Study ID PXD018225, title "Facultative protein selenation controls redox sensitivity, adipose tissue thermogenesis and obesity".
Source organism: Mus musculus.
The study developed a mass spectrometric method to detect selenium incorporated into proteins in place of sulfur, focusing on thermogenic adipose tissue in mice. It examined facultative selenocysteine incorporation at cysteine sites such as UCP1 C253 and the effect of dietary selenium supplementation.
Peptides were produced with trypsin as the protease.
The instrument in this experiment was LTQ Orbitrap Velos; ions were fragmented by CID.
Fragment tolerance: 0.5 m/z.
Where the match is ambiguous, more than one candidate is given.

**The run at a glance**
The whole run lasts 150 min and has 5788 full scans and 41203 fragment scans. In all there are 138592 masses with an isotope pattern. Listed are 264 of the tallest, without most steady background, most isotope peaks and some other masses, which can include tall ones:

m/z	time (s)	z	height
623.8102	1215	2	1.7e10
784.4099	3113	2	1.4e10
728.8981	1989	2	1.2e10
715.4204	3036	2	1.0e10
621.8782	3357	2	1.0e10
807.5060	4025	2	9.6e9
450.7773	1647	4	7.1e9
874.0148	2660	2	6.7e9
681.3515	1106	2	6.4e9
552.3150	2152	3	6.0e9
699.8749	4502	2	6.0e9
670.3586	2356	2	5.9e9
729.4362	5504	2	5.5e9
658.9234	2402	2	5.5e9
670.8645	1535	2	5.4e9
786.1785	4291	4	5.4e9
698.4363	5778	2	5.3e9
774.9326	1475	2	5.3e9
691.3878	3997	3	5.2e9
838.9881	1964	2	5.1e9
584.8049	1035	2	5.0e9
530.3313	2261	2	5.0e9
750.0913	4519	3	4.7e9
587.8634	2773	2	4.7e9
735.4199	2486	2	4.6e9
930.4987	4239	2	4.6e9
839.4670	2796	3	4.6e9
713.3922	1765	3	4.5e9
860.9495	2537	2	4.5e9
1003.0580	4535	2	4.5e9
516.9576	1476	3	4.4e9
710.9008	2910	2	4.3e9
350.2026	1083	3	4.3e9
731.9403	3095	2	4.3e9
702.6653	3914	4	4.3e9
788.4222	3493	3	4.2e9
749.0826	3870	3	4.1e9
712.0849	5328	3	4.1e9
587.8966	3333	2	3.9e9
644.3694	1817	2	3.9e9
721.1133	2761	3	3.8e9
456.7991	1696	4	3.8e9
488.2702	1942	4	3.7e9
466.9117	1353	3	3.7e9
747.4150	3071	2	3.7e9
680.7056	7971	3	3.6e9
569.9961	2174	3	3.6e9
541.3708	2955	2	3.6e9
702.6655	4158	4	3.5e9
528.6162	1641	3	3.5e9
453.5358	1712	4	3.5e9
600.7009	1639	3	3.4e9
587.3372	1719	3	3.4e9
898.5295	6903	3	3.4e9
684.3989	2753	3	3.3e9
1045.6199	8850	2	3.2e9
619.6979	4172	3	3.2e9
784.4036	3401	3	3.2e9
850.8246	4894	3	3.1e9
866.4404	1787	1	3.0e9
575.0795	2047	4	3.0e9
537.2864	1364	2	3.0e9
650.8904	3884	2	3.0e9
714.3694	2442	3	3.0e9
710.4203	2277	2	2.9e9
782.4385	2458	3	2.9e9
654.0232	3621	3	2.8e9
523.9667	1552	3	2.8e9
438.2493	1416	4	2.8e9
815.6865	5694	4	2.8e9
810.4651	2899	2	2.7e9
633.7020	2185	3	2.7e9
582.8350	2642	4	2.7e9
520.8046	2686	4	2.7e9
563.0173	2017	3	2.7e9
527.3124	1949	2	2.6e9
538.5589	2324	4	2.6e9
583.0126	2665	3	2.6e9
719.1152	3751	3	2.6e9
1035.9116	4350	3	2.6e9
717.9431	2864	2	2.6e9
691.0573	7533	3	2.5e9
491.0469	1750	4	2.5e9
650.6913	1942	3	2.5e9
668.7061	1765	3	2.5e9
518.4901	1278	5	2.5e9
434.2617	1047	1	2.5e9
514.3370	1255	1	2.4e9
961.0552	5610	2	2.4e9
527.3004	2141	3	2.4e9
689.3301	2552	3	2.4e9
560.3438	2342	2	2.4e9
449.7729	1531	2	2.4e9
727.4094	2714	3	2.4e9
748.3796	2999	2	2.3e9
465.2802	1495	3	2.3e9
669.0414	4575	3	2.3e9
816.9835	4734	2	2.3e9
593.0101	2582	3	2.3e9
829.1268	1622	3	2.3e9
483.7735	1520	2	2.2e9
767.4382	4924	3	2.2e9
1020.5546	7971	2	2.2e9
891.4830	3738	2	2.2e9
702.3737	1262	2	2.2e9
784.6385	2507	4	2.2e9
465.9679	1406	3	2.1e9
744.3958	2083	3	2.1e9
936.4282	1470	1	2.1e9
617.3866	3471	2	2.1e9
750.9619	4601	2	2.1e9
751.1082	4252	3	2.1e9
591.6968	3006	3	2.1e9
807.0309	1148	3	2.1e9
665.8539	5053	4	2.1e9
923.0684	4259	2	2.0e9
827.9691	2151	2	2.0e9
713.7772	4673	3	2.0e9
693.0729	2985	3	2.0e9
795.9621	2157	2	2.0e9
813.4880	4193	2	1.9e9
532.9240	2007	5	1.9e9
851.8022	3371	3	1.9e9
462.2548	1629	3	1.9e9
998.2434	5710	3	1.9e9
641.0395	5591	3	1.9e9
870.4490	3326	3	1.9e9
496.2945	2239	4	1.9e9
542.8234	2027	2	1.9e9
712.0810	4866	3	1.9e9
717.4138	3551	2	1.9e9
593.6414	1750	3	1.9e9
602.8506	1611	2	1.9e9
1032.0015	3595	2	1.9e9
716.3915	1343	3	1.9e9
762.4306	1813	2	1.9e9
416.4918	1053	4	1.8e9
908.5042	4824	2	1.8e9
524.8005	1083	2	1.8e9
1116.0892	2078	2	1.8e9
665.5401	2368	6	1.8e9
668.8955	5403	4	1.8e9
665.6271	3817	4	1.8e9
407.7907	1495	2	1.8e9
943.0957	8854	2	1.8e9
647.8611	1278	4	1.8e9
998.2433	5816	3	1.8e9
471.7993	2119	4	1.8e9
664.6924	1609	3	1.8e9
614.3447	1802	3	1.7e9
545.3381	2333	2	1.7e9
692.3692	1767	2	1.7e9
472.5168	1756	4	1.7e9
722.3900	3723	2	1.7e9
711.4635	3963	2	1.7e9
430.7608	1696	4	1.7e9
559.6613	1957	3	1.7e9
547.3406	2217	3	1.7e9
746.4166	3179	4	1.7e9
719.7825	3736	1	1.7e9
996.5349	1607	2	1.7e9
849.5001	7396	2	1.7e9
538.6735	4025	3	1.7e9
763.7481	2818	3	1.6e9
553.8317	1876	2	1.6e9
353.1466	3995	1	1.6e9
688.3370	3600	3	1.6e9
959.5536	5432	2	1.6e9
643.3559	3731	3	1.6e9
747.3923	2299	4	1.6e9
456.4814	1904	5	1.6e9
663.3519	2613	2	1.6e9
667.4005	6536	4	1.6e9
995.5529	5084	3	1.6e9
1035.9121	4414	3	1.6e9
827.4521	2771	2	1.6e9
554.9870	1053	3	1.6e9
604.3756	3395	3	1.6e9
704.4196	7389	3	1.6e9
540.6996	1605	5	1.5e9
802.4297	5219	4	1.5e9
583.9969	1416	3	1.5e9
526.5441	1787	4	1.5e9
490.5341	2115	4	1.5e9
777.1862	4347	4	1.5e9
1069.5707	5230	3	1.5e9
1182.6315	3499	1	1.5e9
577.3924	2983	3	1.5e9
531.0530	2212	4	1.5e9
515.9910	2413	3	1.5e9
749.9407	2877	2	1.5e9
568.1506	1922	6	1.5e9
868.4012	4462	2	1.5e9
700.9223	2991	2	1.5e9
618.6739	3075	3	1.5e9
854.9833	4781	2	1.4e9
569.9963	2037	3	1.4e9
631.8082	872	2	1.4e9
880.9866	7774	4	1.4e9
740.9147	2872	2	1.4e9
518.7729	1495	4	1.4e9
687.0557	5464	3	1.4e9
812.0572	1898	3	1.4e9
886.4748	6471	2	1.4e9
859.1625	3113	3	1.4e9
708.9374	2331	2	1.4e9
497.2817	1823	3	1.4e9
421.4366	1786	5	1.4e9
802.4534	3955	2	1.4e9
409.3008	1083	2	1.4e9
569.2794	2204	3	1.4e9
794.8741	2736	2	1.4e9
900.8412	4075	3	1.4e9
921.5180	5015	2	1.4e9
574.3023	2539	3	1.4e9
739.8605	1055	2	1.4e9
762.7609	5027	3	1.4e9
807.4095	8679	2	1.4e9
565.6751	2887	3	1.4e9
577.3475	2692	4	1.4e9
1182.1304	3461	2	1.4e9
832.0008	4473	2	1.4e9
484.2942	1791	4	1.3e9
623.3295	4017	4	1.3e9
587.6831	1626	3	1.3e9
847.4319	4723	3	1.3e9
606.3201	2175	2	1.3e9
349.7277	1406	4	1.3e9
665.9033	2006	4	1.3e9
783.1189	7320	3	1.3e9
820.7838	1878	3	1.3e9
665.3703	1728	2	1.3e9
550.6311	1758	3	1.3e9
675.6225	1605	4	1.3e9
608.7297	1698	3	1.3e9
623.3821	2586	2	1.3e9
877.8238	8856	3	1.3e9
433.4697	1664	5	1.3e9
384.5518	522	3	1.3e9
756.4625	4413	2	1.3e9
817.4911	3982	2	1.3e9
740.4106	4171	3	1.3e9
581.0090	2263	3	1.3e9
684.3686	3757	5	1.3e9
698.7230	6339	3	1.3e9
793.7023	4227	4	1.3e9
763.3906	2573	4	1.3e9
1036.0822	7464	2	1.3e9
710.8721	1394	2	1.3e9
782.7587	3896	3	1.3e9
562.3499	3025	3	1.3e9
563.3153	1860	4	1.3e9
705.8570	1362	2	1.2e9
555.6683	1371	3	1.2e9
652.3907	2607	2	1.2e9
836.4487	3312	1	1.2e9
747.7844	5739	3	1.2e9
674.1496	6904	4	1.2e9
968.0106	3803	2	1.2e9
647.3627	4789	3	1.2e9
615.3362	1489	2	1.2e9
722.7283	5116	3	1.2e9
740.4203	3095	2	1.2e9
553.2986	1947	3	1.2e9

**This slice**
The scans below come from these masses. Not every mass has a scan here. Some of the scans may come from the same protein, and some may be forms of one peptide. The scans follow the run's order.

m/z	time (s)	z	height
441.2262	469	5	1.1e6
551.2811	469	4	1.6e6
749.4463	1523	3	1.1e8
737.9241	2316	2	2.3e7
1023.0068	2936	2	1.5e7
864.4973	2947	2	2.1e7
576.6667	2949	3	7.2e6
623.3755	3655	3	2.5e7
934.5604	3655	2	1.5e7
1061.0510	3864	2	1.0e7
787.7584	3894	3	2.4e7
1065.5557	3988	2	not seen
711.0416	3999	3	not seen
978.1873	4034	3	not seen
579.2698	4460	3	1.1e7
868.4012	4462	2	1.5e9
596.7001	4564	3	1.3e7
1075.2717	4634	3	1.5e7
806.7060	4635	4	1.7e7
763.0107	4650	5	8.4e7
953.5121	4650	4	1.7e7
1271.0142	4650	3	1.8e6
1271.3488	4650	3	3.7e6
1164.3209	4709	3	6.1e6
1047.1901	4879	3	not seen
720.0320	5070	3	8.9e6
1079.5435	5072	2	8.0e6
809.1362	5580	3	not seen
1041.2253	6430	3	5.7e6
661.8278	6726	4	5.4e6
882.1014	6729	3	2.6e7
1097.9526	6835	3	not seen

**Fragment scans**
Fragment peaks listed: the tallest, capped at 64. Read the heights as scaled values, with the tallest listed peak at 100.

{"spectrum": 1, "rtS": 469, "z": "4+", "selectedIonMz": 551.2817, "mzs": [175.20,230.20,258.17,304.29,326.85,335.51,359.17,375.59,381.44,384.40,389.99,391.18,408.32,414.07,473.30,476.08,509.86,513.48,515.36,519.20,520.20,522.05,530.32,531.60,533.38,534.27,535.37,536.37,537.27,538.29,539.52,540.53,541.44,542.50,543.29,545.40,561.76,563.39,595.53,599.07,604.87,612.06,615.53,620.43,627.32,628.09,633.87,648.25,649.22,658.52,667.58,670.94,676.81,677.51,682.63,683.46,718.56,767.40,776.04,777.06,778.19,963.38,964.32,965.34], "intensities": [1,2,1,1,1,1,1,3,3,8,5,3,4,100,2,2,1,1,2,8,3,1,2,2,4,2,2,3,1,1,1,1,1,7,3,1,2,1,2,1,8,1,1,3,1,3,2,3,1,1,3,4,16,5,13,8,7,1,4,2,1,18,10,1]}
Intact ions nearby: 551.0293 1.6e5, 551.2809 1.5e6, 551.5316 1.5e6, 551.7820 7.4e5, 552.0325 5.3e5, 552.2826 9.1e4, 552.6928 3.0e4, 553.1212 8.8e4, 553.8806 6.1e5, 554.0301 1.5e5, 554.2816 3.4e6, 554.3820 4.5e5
Proposed peptides:
1. [TMT6plex]-ERHDK[TMT6plex]DWEQESER, 0.99
Fragment annotation:
b6^3	414.07
y7	963.38
b12^3	676.81
y7 isotope	964.32
b10^3	604.87
b8^3	519.20
b4^2	384.40
y9^2	718.56
y10^2	776.04
b6^2	620.43
y5	648.25
y5 isotope	649.22

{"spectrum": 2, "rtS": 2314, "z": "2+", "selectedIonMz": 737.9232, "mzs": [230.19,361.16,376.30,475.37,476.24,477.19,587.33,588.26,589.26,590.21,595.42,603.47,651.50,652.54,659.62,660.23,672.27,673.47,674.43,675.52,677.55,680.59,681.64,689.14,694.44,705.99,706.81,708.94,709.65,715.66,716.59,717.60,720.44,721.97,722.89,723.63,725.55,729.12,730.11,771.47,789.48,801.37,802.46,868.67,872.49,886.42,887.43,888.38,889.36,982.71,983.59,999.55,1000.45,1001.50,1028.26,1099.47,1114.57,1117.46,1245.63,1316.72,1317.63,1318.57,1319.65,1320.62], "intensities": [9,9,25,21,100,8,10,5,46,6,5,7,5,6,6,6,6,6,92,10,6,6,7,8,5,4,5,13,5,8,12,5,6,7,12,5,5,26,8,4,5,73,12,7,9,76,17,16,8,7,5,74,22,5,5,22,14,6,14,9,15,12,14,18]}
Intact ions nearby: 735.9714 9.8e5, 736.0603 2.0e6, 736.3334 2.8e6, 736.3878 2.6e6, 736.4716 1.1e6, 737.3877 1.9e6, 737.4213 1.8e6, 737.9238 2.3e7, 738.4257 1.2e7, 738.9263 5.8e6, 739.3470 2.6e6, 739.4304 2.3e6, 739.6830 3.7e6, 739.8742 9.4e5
Proposed peptides:
1. [TMT6plex]-MDLPDAQVK[TMT6plex], 0.99
Fragment annotation:
b2	476.24
y4	674.43
y6	886.42
y7	999.55
b5	801.37
b3	589.26
parent-H2O^2	729.12
y1	376.30
b8	1099.47
y2	475.37
y6 isotope	887.43
y8	1114.57
b5 isotope	802.46
y4 isotope	675.52
b6	872.49
b1	361.16
b2 isotope	477.19
y3	603.47
b3 isotope	590.21
y5	789.48
y5-H2O	771.47

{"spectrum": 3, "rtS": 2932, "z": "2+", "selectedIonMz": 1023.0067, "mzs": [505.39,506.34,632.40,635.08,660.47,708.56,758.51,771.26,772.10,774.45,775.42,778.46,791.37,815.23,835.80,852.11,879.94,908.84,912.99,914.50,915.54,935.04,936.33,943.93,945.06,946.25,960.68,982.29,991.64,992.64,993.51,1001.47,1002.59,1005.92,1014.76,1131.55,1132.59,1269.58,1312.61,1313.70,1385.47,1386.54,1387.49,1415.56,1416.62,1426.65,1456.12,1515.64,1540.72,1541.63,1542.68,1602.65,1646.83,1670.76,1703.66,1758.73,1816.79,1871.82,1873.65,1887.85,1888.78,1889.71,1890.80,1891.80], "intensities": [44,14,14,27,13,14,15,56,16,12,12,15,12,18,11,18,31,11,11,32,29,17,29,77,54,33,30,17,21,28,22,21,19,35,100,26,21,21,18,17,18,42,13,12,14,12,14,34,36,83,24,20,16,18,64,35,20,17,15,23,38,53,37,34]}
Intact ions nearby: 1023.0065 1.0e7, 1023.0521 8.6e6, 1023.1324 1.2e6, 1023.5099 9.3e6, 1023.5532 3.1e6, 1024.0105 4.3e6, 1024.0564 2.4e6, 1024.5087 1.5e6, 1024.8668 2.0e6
Proposed peptides:
1. [TMT6plex]-LTSENC[Nethylmaleimide]EHFVNELR, 0.90
Fragment annotation:
y7	914.50
b8^2	635.08
b7	1131.55
b7 isotope	1132.59
y10	1385.47
y13^2	852.11
b9^2	708.56
a4	632.40
b4	660.47
b5	774.45
b9	1415.56

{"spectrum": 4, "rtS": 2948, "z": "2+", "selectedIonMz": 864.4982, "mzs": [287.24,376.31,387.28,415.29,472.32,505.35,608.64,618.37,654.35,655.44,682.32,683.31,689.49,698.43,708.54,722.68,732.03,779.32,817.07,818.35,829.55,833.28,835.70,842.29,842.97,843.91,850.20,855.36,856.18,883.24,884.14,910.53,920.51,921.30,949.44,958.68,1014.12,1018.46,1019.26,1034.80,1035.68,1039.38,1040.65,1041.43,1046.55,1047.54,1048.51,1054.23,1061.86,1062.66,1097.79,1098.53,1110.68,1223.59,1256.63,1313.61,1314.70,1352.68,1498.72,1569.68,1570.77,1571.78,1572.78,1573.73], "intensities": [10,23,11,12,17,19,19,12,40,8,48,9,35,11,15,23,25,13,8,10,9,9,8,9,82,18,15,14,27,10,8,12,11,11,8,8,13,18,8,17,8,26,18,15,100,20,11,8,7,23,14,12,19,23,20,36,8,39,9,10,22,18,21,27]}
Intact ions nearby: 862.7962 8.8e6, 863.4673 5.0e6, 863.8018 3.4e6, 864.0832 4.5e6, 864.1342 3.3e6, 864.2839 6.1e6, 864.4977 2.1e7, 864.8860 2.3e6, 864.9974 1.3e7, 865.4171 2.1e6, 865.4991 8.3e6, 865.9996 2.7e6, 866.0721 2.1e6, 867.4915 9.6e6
Proposed peptides:
1. [TMT6plex]-GQGPLPMEAIEK[TMT6plex], 0.99
Fragment annotation:
y7	1046.55
b5	682.32
a5	654.35
b11	1352.68
y10	1313.61
y4	689.49
b8	1039.38
b10	1223.59
y1	376.31
y9	1256.63
y7 isotope	1047.54
b9	1110.68
y2	505.35
b3	472.32
parent-H2O^2	855.36
b6	779.32
b2	415.29
b7	910.53
y3	618.37
a2	387.28
b1	287.24
y5	818.35
b5 isotope	683.31
y6	949.44
y10 isotope	1314.70

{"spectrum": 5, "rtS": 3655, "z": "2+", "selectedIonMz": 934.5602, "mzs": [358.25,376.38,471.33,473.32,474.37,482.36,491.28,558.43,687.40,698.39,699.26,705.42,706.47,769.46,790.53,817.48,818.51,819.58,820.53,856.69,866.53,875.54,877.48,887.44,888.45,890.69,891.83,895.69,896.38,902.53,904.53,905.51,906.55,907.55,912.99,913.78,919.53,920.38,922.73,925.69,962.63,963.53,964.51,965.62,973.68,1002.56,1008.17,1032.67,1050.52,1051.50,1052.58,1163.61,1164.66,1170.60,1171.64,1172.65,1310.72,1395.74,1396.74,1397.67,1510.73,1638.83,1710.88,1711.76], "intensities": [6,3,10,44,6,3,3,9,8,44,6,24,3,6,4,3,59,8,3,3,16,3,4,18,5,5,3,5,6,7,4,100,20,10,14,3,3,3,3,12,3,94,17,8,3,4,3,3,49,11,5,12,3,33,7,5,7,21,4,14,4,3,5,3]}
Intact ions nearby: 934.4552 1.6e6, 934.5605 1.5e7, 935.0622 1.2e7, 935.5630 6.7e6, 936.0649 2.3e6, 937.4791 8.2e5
Proposed peptides:
1. [TMT6plex]-QLSFISPPAPQPK[TMT6plex], 0.99
Fragment annotation:
b6	905.51
y7	963.53
b5	818.51
y8	1050.52
y4	698.39
y2	473.32
b9	1170.60
b4	705.42
b11	1395.74
b6 isotope	906.55
b6-H2O	887.44
y7 isotope	964.51
y6	866.53
y11	1397.67
y9	1163.61
parent-H2O^2	925.69
y8 isotope	1051.50
b2	471.33
b3	558.43
b5 isotope	819.58
b4-H2O	687.40
y10	1310.72
b9 isotope	1171.64
y5	769.46
y4 isotope	699.26
y2 isotope	474.37
b11 isotope	1396.74
y12	1510.73
a5	790.53
a6	877.48
b7	1002.56
y8-H2O	1032.67
y9 isotope	1164.66
y1	376.38
b4 isotope	706.47
y7^2	482.36

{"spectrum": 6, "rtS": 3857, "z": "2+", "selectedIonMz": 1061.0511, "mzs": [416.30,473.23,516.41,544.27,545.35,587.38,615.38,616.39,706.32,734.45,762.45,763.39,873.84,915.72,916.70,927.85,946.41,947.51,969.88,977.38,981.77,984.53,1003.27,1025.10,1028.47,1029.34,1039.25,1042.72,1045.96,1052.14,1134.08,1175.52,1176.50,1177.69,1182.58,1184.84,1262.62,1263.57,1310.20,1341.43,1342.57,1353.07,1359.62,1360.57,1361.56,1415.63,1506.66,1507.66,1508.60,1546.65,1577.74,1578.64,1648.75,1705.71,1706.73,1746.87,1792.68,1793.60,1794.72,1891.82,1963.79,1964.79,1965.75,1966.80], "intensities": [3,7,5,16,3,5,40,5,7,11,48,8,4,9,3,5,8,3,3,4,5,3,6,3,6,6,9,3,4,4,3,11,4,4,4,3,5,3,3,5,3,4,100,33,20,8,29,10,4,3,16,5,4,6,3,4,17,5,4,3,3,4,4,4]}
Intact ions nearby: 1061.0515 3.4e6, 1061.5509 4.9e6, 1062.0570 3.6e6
Proposed peptides:
1. [TMT6plex]-VSGAAFPSPTAAEMAEISR, 0.99
Fragment annotation:
y13	1359.62
b6	762.45
b5	615.38
y13 isotope	1360.57
y14	1506.66
y18	1792.68
y15	1577.74
b4	544.27
a6	734.45
y11	1175.52
y14 isotope	1507.66
b13	1415.63
b8	946.41
b6 isotope	763.39
b3	473.23
y6	706.32
y17	1705.71
a4	516.41
a5	587.38
b5 isotope	616.39
y18 isotope	1793.60
y15 isotope	1578.64
y12	1262.62
parent-H2O^2	1052.14
b16	1746.87
y11 isotope	1176.50
y9	977.38
y16	1648.75
b8 isotope	947.51
b2	416.30
b14	1546.65
b4 isotope	545.35
y17 isotope	1706.73
y12 isotope	1263.57

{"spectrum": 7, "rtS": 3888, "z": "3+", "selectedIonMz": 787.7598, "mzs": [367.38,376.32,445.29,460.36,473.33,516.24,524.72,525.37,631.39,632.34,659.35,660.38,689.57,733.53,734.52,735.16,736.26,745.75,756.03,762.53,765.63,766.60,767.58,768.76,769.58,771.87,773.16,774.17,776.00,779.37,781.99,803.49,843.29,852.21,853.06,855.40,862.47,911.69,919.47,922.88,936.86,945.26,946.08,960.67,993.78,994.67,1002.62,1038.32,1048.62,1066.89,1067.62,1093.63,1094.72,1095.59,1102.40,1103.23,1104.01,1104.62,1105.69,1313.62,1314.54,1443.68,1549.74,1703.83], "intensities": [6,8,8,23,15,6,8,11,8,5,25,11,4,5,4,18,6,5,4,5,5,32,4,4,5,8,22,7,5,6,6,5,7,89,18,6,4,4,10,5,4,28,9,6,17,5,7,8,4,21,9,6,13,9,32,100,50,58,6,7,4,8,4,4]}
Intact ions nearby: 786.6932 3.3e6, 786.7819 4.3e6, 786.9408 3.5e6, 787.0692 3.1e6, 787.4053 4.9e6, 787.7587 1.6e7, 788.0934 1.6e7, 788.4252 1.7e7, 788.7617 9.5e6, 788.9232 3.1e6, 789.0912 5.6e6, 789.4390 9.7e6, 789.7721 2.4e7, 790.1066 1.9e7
Proposed peptides:
1. [TMT6plex]-GWWPC[Nethylmaleimide]VTEEGEK[TMT6plex]K[TMT6plex], 0.99
Fragment annotation:
y10^2	852.21
y11^2	945.26
b3	659.35
y4^2 or y8^3	460.36
b12^2	993.78
b2	473.33
b3 isotope	660.38
y4	919.47
y12^2	1038.32
y1	376.32
y5^2	524.72
a2	445.29
b8	1313.62
y2^2	367.38
parent-H2O^3	781.99
y2	733.53
y9^2	803.49
y8^2	689.57
b8 isotope	1314.54
y5	1048.62
y3	862.47

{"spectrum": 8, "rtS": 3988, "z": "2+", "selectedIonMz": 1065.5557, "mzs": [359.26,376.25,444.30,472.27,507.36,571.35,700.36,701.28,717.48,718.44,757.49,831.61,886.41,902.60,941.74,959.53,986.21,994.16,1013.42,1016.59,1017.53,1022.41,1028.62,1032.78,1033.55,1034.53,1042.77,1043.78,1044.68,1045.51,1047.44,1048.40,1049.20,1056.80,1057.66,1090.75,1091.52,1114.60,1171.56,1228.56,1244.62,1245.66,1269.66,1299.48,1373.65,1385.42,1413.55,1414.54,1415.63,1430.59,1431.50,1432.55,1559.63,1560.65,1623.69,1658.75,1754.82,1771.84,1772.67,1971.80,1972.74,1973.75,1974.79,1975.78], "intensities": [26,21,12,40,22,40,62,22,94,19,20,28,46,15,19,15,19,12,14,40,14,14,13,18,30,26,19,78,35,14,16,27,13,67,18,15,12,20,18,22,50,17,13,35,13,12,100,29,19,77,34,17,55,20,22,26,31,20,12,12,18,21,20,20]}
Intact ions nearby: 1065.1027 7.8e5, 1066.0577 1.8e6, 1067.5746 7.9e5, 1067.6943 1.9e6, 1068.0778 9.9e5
Proposed peptides:
1. [TMT6plex]-ELVEGEC[Nethylmaleimide]GGANPLMK[TMT6plex], 0.99
Fragment annotation:
b11	1413.55
y4	717.48
y11	1430.59
parent-H2O^2	1056.80
b4	700.36
y12	1559.63
y9	1244.62
b6	886.41
b2	472.27
b3	571.35
y8	1016.59
b10	1299.48
y11 isotope	1431.50
b14	1754.82
b11 isotope	1414.54
y5	831.61
b1 or y1-NH3	359.26
y13	1658.75
b9	1228.56
b13	1623.69
y2	507.36
b4 isotope	701.28
y1	376.25
b5	757.49
b7	1114.60
y12 isotope	1560.65
y14	1771.84
y4 isotope	718.44
b8	1171.56
y9 isotope	1245.66
y7	959.53
y6	902.60
y8 isotope	1017.53
y10	1373.65
y14 isotope	1772.67
a2	444.30

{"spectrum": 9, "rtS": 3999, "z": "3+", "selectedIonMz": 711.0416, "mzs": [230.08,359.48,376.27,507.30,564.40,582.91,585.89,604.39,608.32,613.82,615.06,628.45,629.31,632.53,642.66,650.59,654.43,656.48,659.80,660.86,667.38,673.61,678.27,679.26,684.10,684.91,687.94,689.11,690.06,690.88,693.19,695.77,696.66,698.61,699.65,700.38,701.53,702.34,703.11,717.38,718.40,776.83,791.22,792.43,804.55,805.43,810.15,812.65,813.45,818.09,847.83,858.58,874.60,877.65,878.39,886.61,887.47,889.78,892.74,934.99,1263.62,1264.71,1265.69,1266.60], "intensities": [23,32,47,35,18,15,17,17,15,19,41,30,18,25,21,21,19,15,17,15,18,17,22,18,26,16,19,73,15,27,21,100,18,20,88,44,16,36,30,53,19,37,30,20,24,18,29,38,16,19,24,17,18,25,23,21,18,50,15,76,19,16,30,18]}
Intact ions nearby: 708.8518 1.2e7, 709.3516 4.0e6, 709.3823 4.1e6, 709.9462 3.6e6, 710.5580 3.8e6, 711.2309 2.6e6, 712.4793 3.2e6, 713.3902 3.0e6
Proposed peptides:
1. [TMT6plex]-ELVEGEC[Nethylmaleimide]GGANPLMK[TMT6plex] with an M+1 precursor, 0.85
Fragment annotation:
y4	717.38
y1	376.27
b4	700.38
b9^2	615.06
b13^2	812.65
y2	507.30
y4^2	359.48
y14^2 or b6	886.61
b10^2	650.59
y4 isotope	718.40
b4 isotope	701.53

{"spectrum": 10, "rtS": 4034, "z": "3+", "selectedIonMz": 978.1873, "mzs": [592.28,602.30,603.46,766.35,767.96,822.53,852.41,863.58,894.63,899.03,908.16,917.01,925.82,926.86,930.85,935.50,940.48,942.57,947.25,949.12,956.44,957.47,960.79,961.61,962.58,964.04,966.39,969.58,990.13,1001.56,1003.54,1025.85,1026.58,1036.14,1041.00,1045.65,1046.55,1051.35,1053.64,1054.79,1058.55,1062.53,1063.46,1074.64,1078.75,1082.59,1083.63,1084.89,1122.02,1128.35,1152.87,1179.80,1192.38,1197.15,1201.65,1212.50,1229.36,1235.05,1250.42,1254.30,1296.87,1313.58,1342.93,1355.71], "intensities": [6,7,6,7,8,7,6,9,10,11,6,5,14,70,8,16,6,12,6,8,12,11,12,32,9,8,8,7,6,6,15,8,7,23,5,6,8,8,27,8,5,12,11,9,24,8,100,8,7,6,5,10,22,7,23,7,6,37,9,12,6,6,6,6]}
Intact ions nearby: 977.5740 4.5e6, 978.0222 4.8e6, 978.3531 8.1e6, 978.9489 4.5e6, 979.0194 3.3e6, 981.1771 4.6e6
Proposed peptides: not identified

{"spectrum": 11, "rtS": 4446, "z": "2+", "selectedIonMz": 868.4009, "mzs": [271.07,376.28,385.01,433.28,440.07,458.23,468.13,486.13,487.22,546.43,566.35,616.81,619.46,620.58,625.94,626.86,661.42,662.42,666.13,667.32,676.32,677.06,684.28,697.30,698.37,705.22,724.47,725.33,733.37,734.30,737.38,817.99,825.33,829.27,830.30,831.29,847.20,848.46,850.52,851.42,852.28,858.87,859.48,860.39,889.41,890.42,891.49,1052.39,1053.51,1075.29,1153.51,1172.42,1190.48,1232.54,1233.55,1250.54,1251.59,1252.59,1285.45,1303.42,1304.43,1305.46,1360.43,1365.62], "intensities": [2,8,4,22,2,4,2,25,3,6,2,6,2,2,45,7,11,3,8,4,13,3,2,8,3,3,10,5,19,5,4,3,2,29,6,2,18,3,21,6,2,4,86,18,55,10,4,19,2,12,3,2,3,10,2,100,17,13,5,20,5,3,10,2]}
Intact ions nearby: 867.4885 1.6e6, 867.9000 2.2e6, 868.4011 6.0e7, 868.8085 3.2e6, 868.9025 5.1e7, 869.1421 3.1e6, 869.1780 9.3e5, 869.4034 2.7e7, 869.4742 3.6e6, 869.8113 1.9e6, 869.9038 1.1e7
Proposed peptides:
1. [Acetyl]-C[Nethylmaleimide]NTPTYC[Nethylmaleimide]DLGK[TMT6plex], 0.99
Fragment annotation:
y8	1250.54
parent-H2O^2	859.48
y5	889.41
y8^2	625.94
b6-H2O	829.27
b3	486.13
y2	433.28
b9	1303.42
y6	1052.39
y10^2	733.37
b6	847.20
y8 isotope	1251.59
y9^2	676.32
b7	1075.29
y4	661.42
y8-H2O	1232.54
y10-H2O^2	724.47
b10	1360.43
y5 isotope	890.42
y1	376.28
b5-H2O	666.13
y3	546.43
b9-H2O	1285.45
b9 isotope	1304.43
b5-H2O isotope	667.32
b2	385.01
a3	458.23
b8	1190.48
y7	1153.51
b3 isotope	487.22
y4 isotope	662.42
y6 isotope	1053.51
b5	684.28
b1	271.07
b3-H2O	468.13
b8-H2O	1172.42

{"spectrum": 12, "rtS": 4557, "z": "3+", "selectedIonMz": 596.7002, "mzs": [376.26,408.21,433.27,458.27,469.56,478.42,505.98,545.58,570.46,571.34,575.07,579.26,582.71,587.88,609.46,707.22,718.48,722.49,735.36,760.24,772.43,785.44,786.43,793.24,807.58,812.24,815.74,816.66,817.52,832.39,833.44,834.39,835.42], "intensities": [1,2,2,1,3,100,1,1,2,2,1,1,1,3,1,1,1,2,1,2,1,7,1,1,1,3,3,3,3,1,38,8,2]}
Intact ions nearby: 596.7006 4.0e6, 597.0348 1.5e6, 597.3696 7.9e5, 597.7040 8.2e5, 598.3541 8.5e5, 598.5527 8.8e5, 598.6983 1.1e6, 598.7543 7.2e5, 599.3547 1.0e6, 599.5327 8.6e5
Proposed peptides:
1. [TMT6plex]-DLLFDPLGGVK[TMT6plex]R, 0.99
Fragment annotation:
y7^2	478.42
b5	833.44
b5 isotope	834.39
y11^2	722.49
b9-H2O^2	570.46

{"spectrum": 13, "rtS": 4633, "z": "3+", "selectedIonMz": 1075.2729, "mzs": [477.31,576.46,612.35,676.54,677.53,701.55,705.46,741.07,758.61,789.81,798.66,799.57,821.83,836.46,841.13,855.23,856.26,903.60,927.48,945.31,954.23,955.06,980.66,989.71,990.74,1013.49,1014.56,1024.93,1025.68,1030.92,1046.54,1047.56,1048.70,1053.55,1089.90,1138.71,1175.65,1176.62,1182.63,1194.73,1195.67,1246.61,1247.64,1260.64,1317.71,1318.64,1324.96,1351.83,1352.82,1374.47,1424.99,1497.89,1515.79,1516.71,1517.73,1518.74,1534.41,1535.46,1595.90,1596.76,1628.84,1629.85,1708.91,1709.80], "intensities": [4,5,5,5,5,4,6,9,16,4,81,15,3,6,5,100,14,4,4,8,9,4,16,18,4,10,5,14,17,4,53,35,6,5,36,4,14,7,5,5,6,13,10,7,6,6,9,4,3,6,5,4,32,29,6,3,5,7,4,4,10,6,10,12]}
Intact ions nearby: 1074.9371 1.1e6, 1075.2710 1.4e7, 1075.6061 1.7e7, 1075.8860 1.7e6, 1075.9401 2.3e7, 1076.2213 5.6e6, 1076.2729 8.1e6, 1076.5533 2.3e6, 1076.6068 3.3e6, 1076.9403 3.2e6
Proposed peptides:
1. [TMT6plex]-NK[TMT6plex]PSQPLQEDLPTAAEPLMEVTK[TMT6plex], 0.99
Fragment annotation:
b11^2	855.23
b10^2 or b3	798.66
y7	1046.54
b16^2	1089.90
y7 isotope	1047.56
y12	1515.79
y12 isotope	1516.71
b14^2	989.71
y12^2	758.61
b14-H2O^2	980.66
y8	1175.65
b15^2	1024.93
y9	1246.61
b11 isotope	1709.80
y9 isotope	1247.64
b5	1013.49
y13	1628.84
b11	1708.91
b13^2	954.23
b9^2	741.07
b20^2	1324.96
y8 isotope	1176.62
y13 isotope	1629.85
y4	705.46
y5	836.46
y10	1317.71
a7	1195.67
y3	576.46
b7^2	612.35
b8^2	676.54
b18^2	1194.73
b5 isotope	1014.56
y2	477.31
b10	1595.90
b8	1351.83
b10 isotope	1596.76
b12^2	903.60
b8 isotope	1352.82

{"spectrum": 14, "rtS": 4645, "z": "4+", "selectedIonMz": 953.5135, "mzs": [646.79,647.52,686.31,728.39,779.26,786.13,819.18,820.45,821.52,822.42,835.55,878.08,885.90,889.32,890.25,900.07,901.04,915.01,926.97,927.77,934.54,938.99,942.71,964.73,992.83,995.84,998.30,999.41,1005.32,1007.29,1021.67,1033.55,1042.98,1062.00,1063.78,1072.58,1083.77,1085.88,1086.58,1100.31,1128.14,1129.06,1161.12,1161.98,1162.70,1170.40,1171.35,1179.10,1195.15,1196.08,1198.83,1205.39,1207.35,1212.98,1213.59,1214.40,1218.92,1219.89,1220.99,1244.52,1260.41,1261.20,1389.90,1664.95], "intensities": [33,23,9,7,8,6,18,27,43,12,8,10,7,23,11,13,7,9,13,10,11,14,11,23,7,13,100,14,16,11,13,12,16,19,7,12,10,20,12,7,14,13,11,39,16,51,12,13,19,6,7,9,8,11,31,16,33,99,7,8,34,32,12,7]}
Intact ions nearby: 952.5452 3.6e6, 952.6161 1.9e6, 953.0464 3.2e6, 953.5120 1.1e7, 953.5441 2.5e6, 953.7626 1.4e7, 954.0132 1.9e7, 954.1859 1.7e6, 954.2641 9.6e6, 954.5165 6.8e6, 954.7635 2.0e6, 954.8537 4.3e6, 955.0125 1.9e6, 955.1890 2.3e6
Proposed peptides:
1. [TMT6plex]-VTFQDK[TMT6plex]DYTIEEIEAGRLPNPHLGPVEER, 0.99
Fragment annotation:
y24^3 or y18-H2O^2	998.30
y15^2	821.52
y28^3	1161.98
y22^2	1260.41
b7^2	646.79
b17-H2O^2	1218.92
b5	820.45
b12^2	964.73
b14^2	1085.88
y20^2 or y27^3	1128.14
b11^2	900.07
y21^2	1179.10
b20^3	926.97
b20^2	1389.90
y9	1033.55
y18^2	1007.29
y17^2	942.71
y6	686.31
b9^2	779.26
b10^2	835.55
y11	1244.52
b8^2	728.39
y16^2	885.90

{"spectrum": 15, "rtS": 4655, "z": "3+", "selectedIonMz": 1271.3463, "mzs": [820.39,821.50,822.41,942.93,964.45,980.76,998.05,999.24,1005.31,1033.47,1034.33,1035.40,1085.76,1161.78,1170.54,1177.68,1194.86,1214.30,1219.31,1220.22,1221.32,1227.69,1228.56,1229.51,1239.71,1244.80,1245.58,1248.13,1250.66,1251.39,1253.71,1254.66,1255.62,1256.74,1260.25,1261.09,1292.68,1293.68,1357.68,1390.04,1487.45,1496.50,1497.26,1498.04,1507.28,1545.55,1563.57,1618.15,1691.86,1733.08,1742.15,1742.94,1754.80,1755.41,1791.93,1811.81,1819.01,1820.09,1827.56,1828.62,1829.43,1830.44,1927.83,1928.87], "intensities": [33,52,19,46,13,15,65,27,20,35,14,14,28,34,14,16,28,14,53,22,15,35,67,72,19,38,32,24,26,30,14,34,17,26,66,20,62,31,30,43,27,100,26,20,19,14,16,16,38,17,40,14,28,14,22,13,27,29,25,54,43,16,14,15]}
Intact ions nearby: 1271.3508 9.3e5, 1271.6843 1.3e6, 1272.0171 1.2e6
Proposed peptides:
1. [TMT6plex]-VTFQDK[TMT6plex]DYTIEEIEAGRLPNPHLGPVEER with an M+1 precursor, 0.98
Fragment annotation:
y24^2	1496.50
y22^2	1260.25
y24^3 or y18-H2O^2	998.05
b7	1292.68
y15^2	821.50
y17^2	942.93
b20^2	1390.04
y28^2	1742.15
y11	1244.80
y27^2	1691.86
b17^2	1227.69
y9	1033.47
y28^3	1161.78
b5	820.39
b7 isotope	1293.68
y12	1357.68
b14^2	1085.76
b27^2	1754.80
b28^2	1819.01
y24-H2O^2	1487.45
b22^2	1507.28
y26^2	1618.15
b6	1177.68
b23^2	1563.57
b12 isotope	1928.87
b12	1927.83
y9 isotope	1034.33
b12^2	964.45

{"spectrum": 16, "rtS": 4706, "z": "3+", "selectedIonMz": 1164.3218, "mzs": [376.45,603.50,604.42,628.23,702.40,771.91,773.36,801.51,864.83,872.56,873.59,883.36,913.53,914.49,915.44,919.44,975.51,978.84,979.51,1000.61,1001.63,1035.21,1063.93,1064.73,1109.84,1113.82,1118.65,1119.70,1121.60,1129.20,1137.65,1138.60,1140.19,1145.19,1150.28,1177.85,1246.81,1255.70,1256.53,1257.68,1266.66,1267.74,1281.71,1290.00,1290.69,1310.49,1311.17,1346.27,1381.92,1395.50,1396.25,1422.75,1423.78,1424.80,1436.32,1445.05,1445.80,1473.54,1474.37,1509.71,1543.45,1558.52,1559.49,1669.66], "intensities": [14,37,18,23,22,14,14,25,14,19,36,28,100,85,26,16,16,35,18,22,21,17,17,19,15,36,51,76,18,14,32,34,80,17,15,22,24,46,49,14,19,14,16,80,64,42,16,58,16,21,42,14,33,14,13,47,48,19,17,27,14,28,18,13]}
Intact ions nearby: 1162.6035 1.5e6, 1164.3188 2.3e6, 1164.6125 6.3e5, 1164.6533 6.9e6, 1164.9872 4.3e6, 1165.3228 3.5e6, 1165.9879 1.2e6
Proposed peptides:
1. [TMT6plex]-RLEVADGGLDSAELATQLGVEHQAVVGAVK[TMT6plex], 0.99
Fragment annotation:
b6	913.53
y24^2	1290.00
y9-H2O	1119.70
y20^2	1118.65
b26^2	1445.05
b10	1255.70
b23^2	1310.49
y4	603.50
b17^2	978.84
y9	1137.65
b29^2	1558.52
y15^2	883.36
y6	801.51
b21^2	1177.85
y8	1000.61
y5	702.40
b25^2	1395.50
y7	872.56
y10	1266.66
b27^2	1473.54
y4 isotope	604.42
b19^2	1063.93
b18^2	1035.21
y17^2	975.51
y20-H2O^2	1109.84
b13^2	771.91
y12	1422.75
y10 isotope	1267.74

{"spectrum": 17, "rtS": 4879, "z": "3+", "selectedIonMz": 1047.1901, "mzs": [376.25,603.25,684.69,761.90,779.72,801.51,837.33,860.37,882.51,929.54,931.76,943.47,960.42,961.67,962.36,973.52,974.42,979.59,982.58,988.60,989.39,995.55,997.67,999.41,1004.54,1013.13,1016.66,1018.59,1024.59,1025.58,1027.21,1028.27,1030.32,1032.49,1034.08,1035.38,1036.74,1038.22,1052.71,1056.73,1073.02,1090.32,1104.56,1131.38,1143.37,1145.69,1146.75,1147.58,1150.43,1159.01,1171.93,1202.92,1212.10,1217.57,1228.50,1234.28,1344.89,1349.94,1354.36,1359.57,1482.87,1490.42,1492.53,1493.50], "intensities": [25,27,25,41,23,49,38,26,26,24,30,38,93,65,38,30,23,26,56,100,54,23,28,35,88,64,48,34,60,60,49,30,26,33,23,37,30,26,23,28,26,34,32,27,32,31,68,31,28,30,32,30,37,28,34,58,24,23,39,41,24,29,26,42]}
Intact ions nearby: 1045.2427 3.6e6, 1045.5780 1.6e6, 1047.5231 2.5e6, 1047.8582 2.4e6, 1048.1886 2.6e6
Proposed peptides:
1. [TMT6plex]-TDEDAVLMDGLTESDTASVNENGLGK[TMT6plex], 0.90
Fragment annotation:
b17-H2O^2	988.60
y7	960.42
y9	1146.75
b13-H2O^2	801.51
b24^2	1354.36
b16^2	962.36
b21^2	1212.10
b19^2	1090.32
y18^2	1018.59
b8	1104.56
b7	973.52
b17^2	997.67
y10	1217.57
y4	603.25
b6	860.37
y1	376.25
b7 isotope	974.42

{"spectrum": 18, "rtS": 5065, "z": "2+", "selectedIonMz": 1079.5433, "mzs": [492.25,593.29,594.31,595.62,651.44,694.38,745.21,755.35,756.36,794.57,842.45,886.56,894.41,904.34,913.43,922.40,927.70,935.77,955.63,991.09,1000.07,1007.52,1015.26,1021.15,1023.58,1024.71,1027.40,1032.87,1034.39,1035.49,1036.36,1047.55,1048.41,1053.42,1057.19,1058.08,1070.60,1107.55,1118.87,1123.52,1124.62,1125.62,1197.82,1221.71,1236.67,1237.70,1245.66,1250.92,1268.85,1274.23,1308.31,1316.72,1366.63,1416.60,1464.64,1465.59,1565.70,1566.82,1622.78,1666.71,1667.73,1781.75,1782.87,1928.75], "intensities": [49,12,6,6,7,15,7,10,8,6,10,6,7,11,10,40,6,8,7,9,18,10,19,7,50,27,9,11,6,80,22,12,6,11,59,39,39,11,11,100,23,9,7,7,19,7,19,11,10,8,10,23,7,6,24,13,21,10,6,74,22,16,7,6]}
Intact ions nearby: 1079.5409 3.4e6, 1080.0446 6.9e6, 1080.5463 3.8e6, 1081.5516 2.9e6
Proposed peptides:
1. [TMT6plex]-FDTTC[Nethylmaleimide]LPLASTTQYSR, 0.99
Fragment annotation:
y10	1123.52
b6	1035.49
y14	1666.71
b2	492.25
b5	922.40
parent-H2O^2	1070.60
y12	1464.64
y10 isotope	1124.62
b9	1316.72
b6 isotope	1036.36
y14 isotope	1667.73
y13	1565.70
y11	1236.67
b8	1245.66
y15	1781.75
b4	694.38
y12 isotope	1465.59
b3	593.29
b5-H2O	904.34
y13 isotope	1566.82
y6	755.35
y7	842.45
y8	913.43
a6	1007.52
y15 isotope	1782.87
a5	894.41
y11 isotope	1237.70

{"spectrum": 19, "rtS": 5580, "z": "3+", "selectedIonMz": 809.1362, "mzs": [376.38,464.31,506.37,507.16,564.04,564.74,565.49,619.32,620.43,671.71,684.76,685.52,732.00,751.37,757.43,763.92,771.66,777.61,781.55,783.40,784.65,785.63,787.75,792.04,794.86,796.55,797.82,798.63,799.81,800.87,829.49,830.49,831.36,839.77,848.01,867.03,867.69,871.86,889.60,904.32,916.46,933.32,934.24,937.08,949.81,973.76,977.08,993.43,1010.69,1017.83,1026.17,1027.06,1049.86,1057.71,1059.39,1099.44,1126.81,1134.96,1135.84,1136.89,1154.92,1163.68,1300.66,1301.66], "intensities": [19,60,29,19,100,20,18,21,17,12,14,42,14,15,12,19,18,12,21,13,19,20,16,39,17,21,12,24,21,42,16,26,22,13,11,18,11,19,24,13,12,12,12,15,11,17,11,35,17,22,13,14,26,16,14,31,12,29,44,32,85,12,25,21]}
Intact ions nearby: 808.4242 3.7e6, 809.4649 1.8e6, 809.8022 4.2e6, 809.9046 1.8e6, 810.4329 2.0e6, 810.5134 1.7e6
Proposed peptides:
1. [TMT6plex]-VLPK[TMT6plex]DDIEC[Nethylmaleimide]PLGWK[TMT6plex], 0.98
Fragment annotation:
b6^2	564.04
b5^2	506.37
y3	619.32
y1	376.38
y5	829.49
y6	1057.71
b11^2	904.32
b6	1126.81

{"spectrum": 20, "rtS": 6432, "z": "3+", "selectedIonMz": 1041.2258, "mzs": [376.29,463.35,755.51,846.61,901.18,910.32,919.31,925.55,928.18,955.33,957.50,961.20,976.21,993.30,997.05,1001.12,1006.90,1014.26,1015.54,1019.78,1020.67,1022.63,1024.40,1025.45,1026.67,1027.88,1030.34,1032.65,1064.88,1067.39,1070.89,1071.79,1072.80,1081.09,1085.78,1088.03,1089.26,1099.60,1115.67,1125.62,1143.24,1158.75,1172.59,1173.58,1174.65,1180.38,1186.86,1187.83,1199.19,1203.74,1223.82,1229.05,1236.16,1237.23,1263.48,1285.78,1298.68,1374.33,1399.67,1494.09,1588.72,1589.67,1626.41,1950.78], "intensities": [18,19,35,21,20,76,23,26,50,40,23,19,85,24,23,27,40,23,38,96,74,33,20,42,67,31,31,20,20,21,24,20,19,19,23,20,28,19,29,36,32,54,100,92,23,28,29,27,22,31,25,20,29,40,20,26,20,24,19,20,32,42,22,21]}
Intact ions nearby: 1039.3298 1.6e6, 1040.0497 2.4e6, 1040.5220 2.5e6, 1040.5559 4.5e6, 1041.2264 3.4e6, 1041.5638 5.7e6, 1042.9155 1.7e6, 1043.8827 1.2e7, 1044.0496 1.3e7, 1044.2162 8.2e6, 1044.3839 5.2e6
Proposed peptides:
1. [TMT6plex]-VAGAGAVGLGGDYDGVTM[Oxidation]LPVGLEDVSK[TMT6plex], 0.90
Fragment annotation:
y9	1172.59
y9 isotope	1173.58
b23^2	1158.75
b7	755.51
b16	1588.72
y10	1285.78
b9	925.55
y18^2	1070.89
y6	919.31
b20^2	1024.40
y2	463.35
y1	376.29

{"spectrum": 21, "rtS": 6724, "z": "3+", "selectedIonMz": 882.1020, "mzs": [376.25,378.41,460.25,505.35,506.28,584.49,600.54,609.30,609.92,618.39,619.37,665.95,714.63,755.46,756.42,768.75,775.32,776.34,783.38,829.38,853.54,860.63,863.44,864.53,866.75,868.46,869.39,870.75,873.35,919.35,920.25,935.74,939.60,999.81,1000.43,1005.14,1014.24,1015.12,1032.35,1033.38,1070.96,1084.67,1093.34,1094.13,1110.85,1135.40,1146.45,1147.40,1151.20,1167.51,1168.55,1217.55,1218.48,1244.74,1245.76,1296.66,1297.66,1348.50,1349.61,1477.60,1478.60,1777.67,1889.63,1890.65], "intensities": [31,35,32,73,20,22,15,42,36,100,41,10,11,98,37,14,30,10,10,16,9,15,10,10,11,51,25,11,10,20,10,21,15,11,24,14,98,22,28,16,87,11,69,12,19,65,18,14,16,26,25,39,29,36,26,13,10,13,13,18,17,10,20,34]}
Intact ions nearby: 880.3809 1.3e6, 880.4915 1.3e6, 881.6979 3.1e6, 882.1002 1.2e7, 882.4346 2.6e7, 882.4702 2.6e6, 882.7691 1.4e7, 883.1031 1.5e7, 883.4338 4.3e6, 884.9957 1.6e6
Proposed peptides:
1. [TMT6plex]-DDWESGLNAMEC[Nethylmaleimide]ALHLEK[TMT6plex], 0.99
Fragment annotation:
y3	618.39
y4	755.46
b15^2	1014.24
b16^2	1070.96
y2	505.35
y16^2	1093.34
b17^2	1135.40
y5	868.46
b9^2	609.30
y3 isotope	619.37
b9	1217.55
y4 isotope	756.42
y4^2	378.41
b2	460.25
y1	376.25
b4	775.32
b9 isotope	1218.48
b7	1032.35
y7	1167.51
y5 isotope	869.39
y15^2	1000.43
y7^2	584.49
y14^2	935.74
y2 isotope	506.28
b6	919.35
b11	1477.60
b8	1146.45
b11 isotope	1478.60
b7 isotope	1033.38
y6	939.60
b8 isotope	1147.40
b15-H2O^2	1005.14
b10	1348.50
b10 isotope	1349.61
y8	1296.66
y9^2	714.63
y8 isotope	1297.66
b6 isotope	920.25
b10-H2O^2	665.95
b4 isotope	776.34
y12^2	863.44
b12^2	853.54

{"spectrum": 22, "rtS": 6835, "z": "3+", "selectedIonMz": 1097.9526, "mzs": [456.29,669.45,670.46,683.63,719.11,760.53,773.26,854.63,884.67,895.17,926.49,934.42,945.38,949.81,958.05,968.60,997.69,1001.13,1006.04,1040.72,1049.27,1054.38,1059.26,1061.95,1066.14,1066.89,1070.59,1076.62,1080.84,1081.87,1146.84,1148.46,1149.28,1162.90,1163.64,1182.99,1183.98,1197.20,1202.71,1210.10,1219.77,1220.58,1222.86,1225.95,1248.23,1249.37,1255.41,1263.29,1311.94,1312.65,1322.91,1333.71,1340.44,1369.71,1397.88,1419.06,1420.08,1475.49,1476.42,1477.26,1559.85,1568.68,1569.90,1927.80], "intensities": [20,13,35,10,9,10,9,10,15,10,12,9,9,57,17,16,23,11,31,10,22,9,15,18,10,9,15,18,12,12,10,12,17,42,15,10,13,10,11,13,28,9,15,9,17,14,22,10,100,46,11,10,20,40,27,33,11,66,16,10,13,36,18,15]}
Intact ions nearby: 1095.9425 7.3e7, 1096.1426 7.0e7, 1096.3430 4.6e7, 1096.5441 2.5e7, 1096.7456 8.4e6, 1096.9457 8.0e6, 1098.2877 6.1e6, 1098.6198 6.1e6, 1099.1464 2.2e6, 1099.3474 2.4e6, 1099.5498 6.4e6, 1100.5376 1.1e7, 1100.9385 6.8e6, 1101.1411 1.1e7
Proposed peptides:
1. [TMT6plex]-ILVDLANPSGRPALAYESVVAQEGNPILR, 0.99
Fragment annotation:
y25^2	1311.94
y28^2	1475.49
b23^2	1312.65
y22^2	1162.90
y26^2	1369.71
b4	670.46
y27^2	1419.06
b17^2	1006.04
y23^2	1219.77
b25^2	1397.88
y9	997.69
b18^2	1049.27
y24^2	1255.41
b2	456.29
b7	968.60
y20^2	1070.59
b28^2	1559.85
b21^2	1183.98
y6	669.45
b20^2	1148.46
y8	926.49
b6	854.63
b11^2	683.63

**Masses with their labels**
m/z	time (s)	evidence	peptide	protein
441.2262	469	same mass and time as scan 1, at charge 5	[TMT6plex]-ERHDK[TMT6plex]DWEQESER	Phf3
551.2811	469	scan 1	[TMT6plex]-ERHDK[TMT6plex]DWEQESER	Phf3
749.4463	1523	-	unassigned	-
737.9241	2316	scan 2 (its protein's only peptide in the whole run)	[TMT6plex]-MDLPDAQVK[TMT6plex]	Gtpbp10 (rests on one peptide)
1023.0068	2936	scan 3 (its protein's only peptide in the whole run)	[TMT6plex]-LTSENC[Nethylmaleimide]EHFVNELR	Plaat3 (rests on one peptide)
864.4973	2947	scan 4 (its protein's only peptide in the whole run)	[TMT6plex]-GQGPLPMEAIEK[TMT6plex]	Cc2d1a (rests on one peptide)
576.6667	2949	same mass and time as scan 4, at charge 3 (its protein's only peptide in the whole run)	[TMT6plex]-GQGPLPMEAIEK[TMT6plex]	Cc2d1a (rests on one peptide)
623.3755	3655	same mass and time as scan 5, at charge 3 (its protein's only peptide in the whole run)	[TMT6plex]-QLSFISPPAPQPK[TMT6plex]	Prpf3 (rests on one peptide)
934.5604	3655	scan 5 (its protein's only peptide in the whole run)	[TMT6plex]-QLSFISPPAPQPK[TMT6plex]	Prpf3 (rests on one peptide)
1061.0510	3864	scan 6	[TMT6plex]-VSGAAFPSPTAAEMAEISR	Mff
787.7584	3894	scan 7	[TMT6plex]-GWWPC[Nethylmaleimide]VTEEGEK[TMT6plex]K[TMT6plex]	Dysf
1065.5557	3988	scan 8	[TMT6plex]-ELVEGEC[Nethylmaleimide]GGANPLMK[TMT6plex]	Pex5
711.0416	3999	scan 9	[TMT6plex]-ELVEGEC[Nethylmaleimide]GGANPLMK[TMT6plex] with an M+1 precursor	Pex5
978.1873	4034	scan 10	unassigned	-
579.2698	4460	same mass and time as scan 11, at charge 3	[Acetyl]-C[Nethylmaleimide]NTPTYC[Nethylmaleimide]DLGK[TMT6plex]	Vdac3
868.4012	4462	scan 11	[Acetyl]-C[Nethylmaleimide]NTPTYC[Nethylmaleimide]DLGK[TMT6plex]	Vdac3
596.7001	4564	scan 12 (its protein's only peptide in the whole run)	[TMT6plex]-DLLFDPLGGVK[TMT6plex]R	Zc3h7b (rests on one peptide)
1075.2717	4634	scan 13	[TMT6plex]-NK[TMT6plex]PSQPLQEDLPTAAEPLMEVTK[TMT6plex]	Phf3
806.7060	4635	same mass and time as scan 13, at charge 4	[TMT6plex]-NK[TMT6plex]PSQPLQEDLPTAAEPLMEVTK[TMT6plex]	Phf3
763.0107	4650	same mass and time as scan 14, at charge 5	[TMT6plex]-VTFQDK[TMT6plex]DYTIEEIEAGRLPNPHLGPVEER	Dysf
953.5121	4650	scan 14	[TMT6plex]-VTFQDK[TMT6plex]DYTIEEIEAGRLPNPHLGPVEER	Dysf
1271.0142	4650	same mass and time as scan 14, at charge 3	[TMT6plex]-VTFQDK[TMT6plex]DYTIEEIEAGRLPNPHLGPVEER	Dysf
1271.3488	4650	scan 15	[TMT6plex]-VTFQDK[TMT6plex]DYTIEEIEAGRLPNPHLGPVEER with an M+1 precursor	Dysf
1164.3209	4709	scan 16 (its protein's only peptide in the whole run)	[TMT6plex]-RLEVADGGLDSAELATQLGVEHQAVVGAVK[TMT6plex]	Farsa (rests on one peptide)
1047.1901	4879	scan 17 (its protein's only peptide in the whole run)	[TMT6plex]-TDEDAVLMDGLTESDTASVNENGLGK[TMT6plex]	Fxr1 (rests on one peptide)
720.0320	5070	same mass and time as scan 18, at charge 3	[TMT6plex]-FDTTC[Nethylmaleimide]LPLASTTQYSR	Dysf
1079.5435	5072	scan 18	[TMT6plex]-FDTTC[Nethylmaleimide]LPLASTTQYSR	Dysf
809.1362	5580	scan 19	[TMT6plex]-VLPK[TMT6plex]DDIEC[Nethylmaleimide]PLGWK[TMT6plex]	Dysf
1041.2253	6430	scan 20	[TMT6plex]-VAGAGAVGLGGDYDGVTM[Oxidation]LPVGLEDVSK[TMT6plex]	Dpep1
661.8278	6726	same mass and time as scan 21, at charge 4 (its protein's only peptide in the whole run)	[TMT6plex]-DDWESGLNAMEC[Nethylmaleimide]ALHLEK[TMT6plex]	Fth1 (rests on one peptide)
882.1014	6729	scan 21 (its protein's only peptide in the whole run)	[TMT6plex]-DDWESGLNAMEC[Nethylmaleimide]ALHLEK[TMT6plex]	Fth1 (rests on one peptide)
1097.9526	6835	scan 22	[TMT6plex]-ILVDLANPSGRPALAYESVVAQEGNPILR	Plxna1

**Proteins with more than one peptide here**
- Scans 1 and 13: 2 peptides of PHD finger protein 3 (Phf3, B2RQG2). These scans cover residues 1389-1411 and 1917-1929 of its 2025 residues.
- Scans 7, 14, 15, 18 and 19: 4 peptides of Dysferlin (Dysf, Q9ESD7). These scans cover residues 626-641, 990-1003, 1731-1759 and 1977-1989 of its 2090 residues.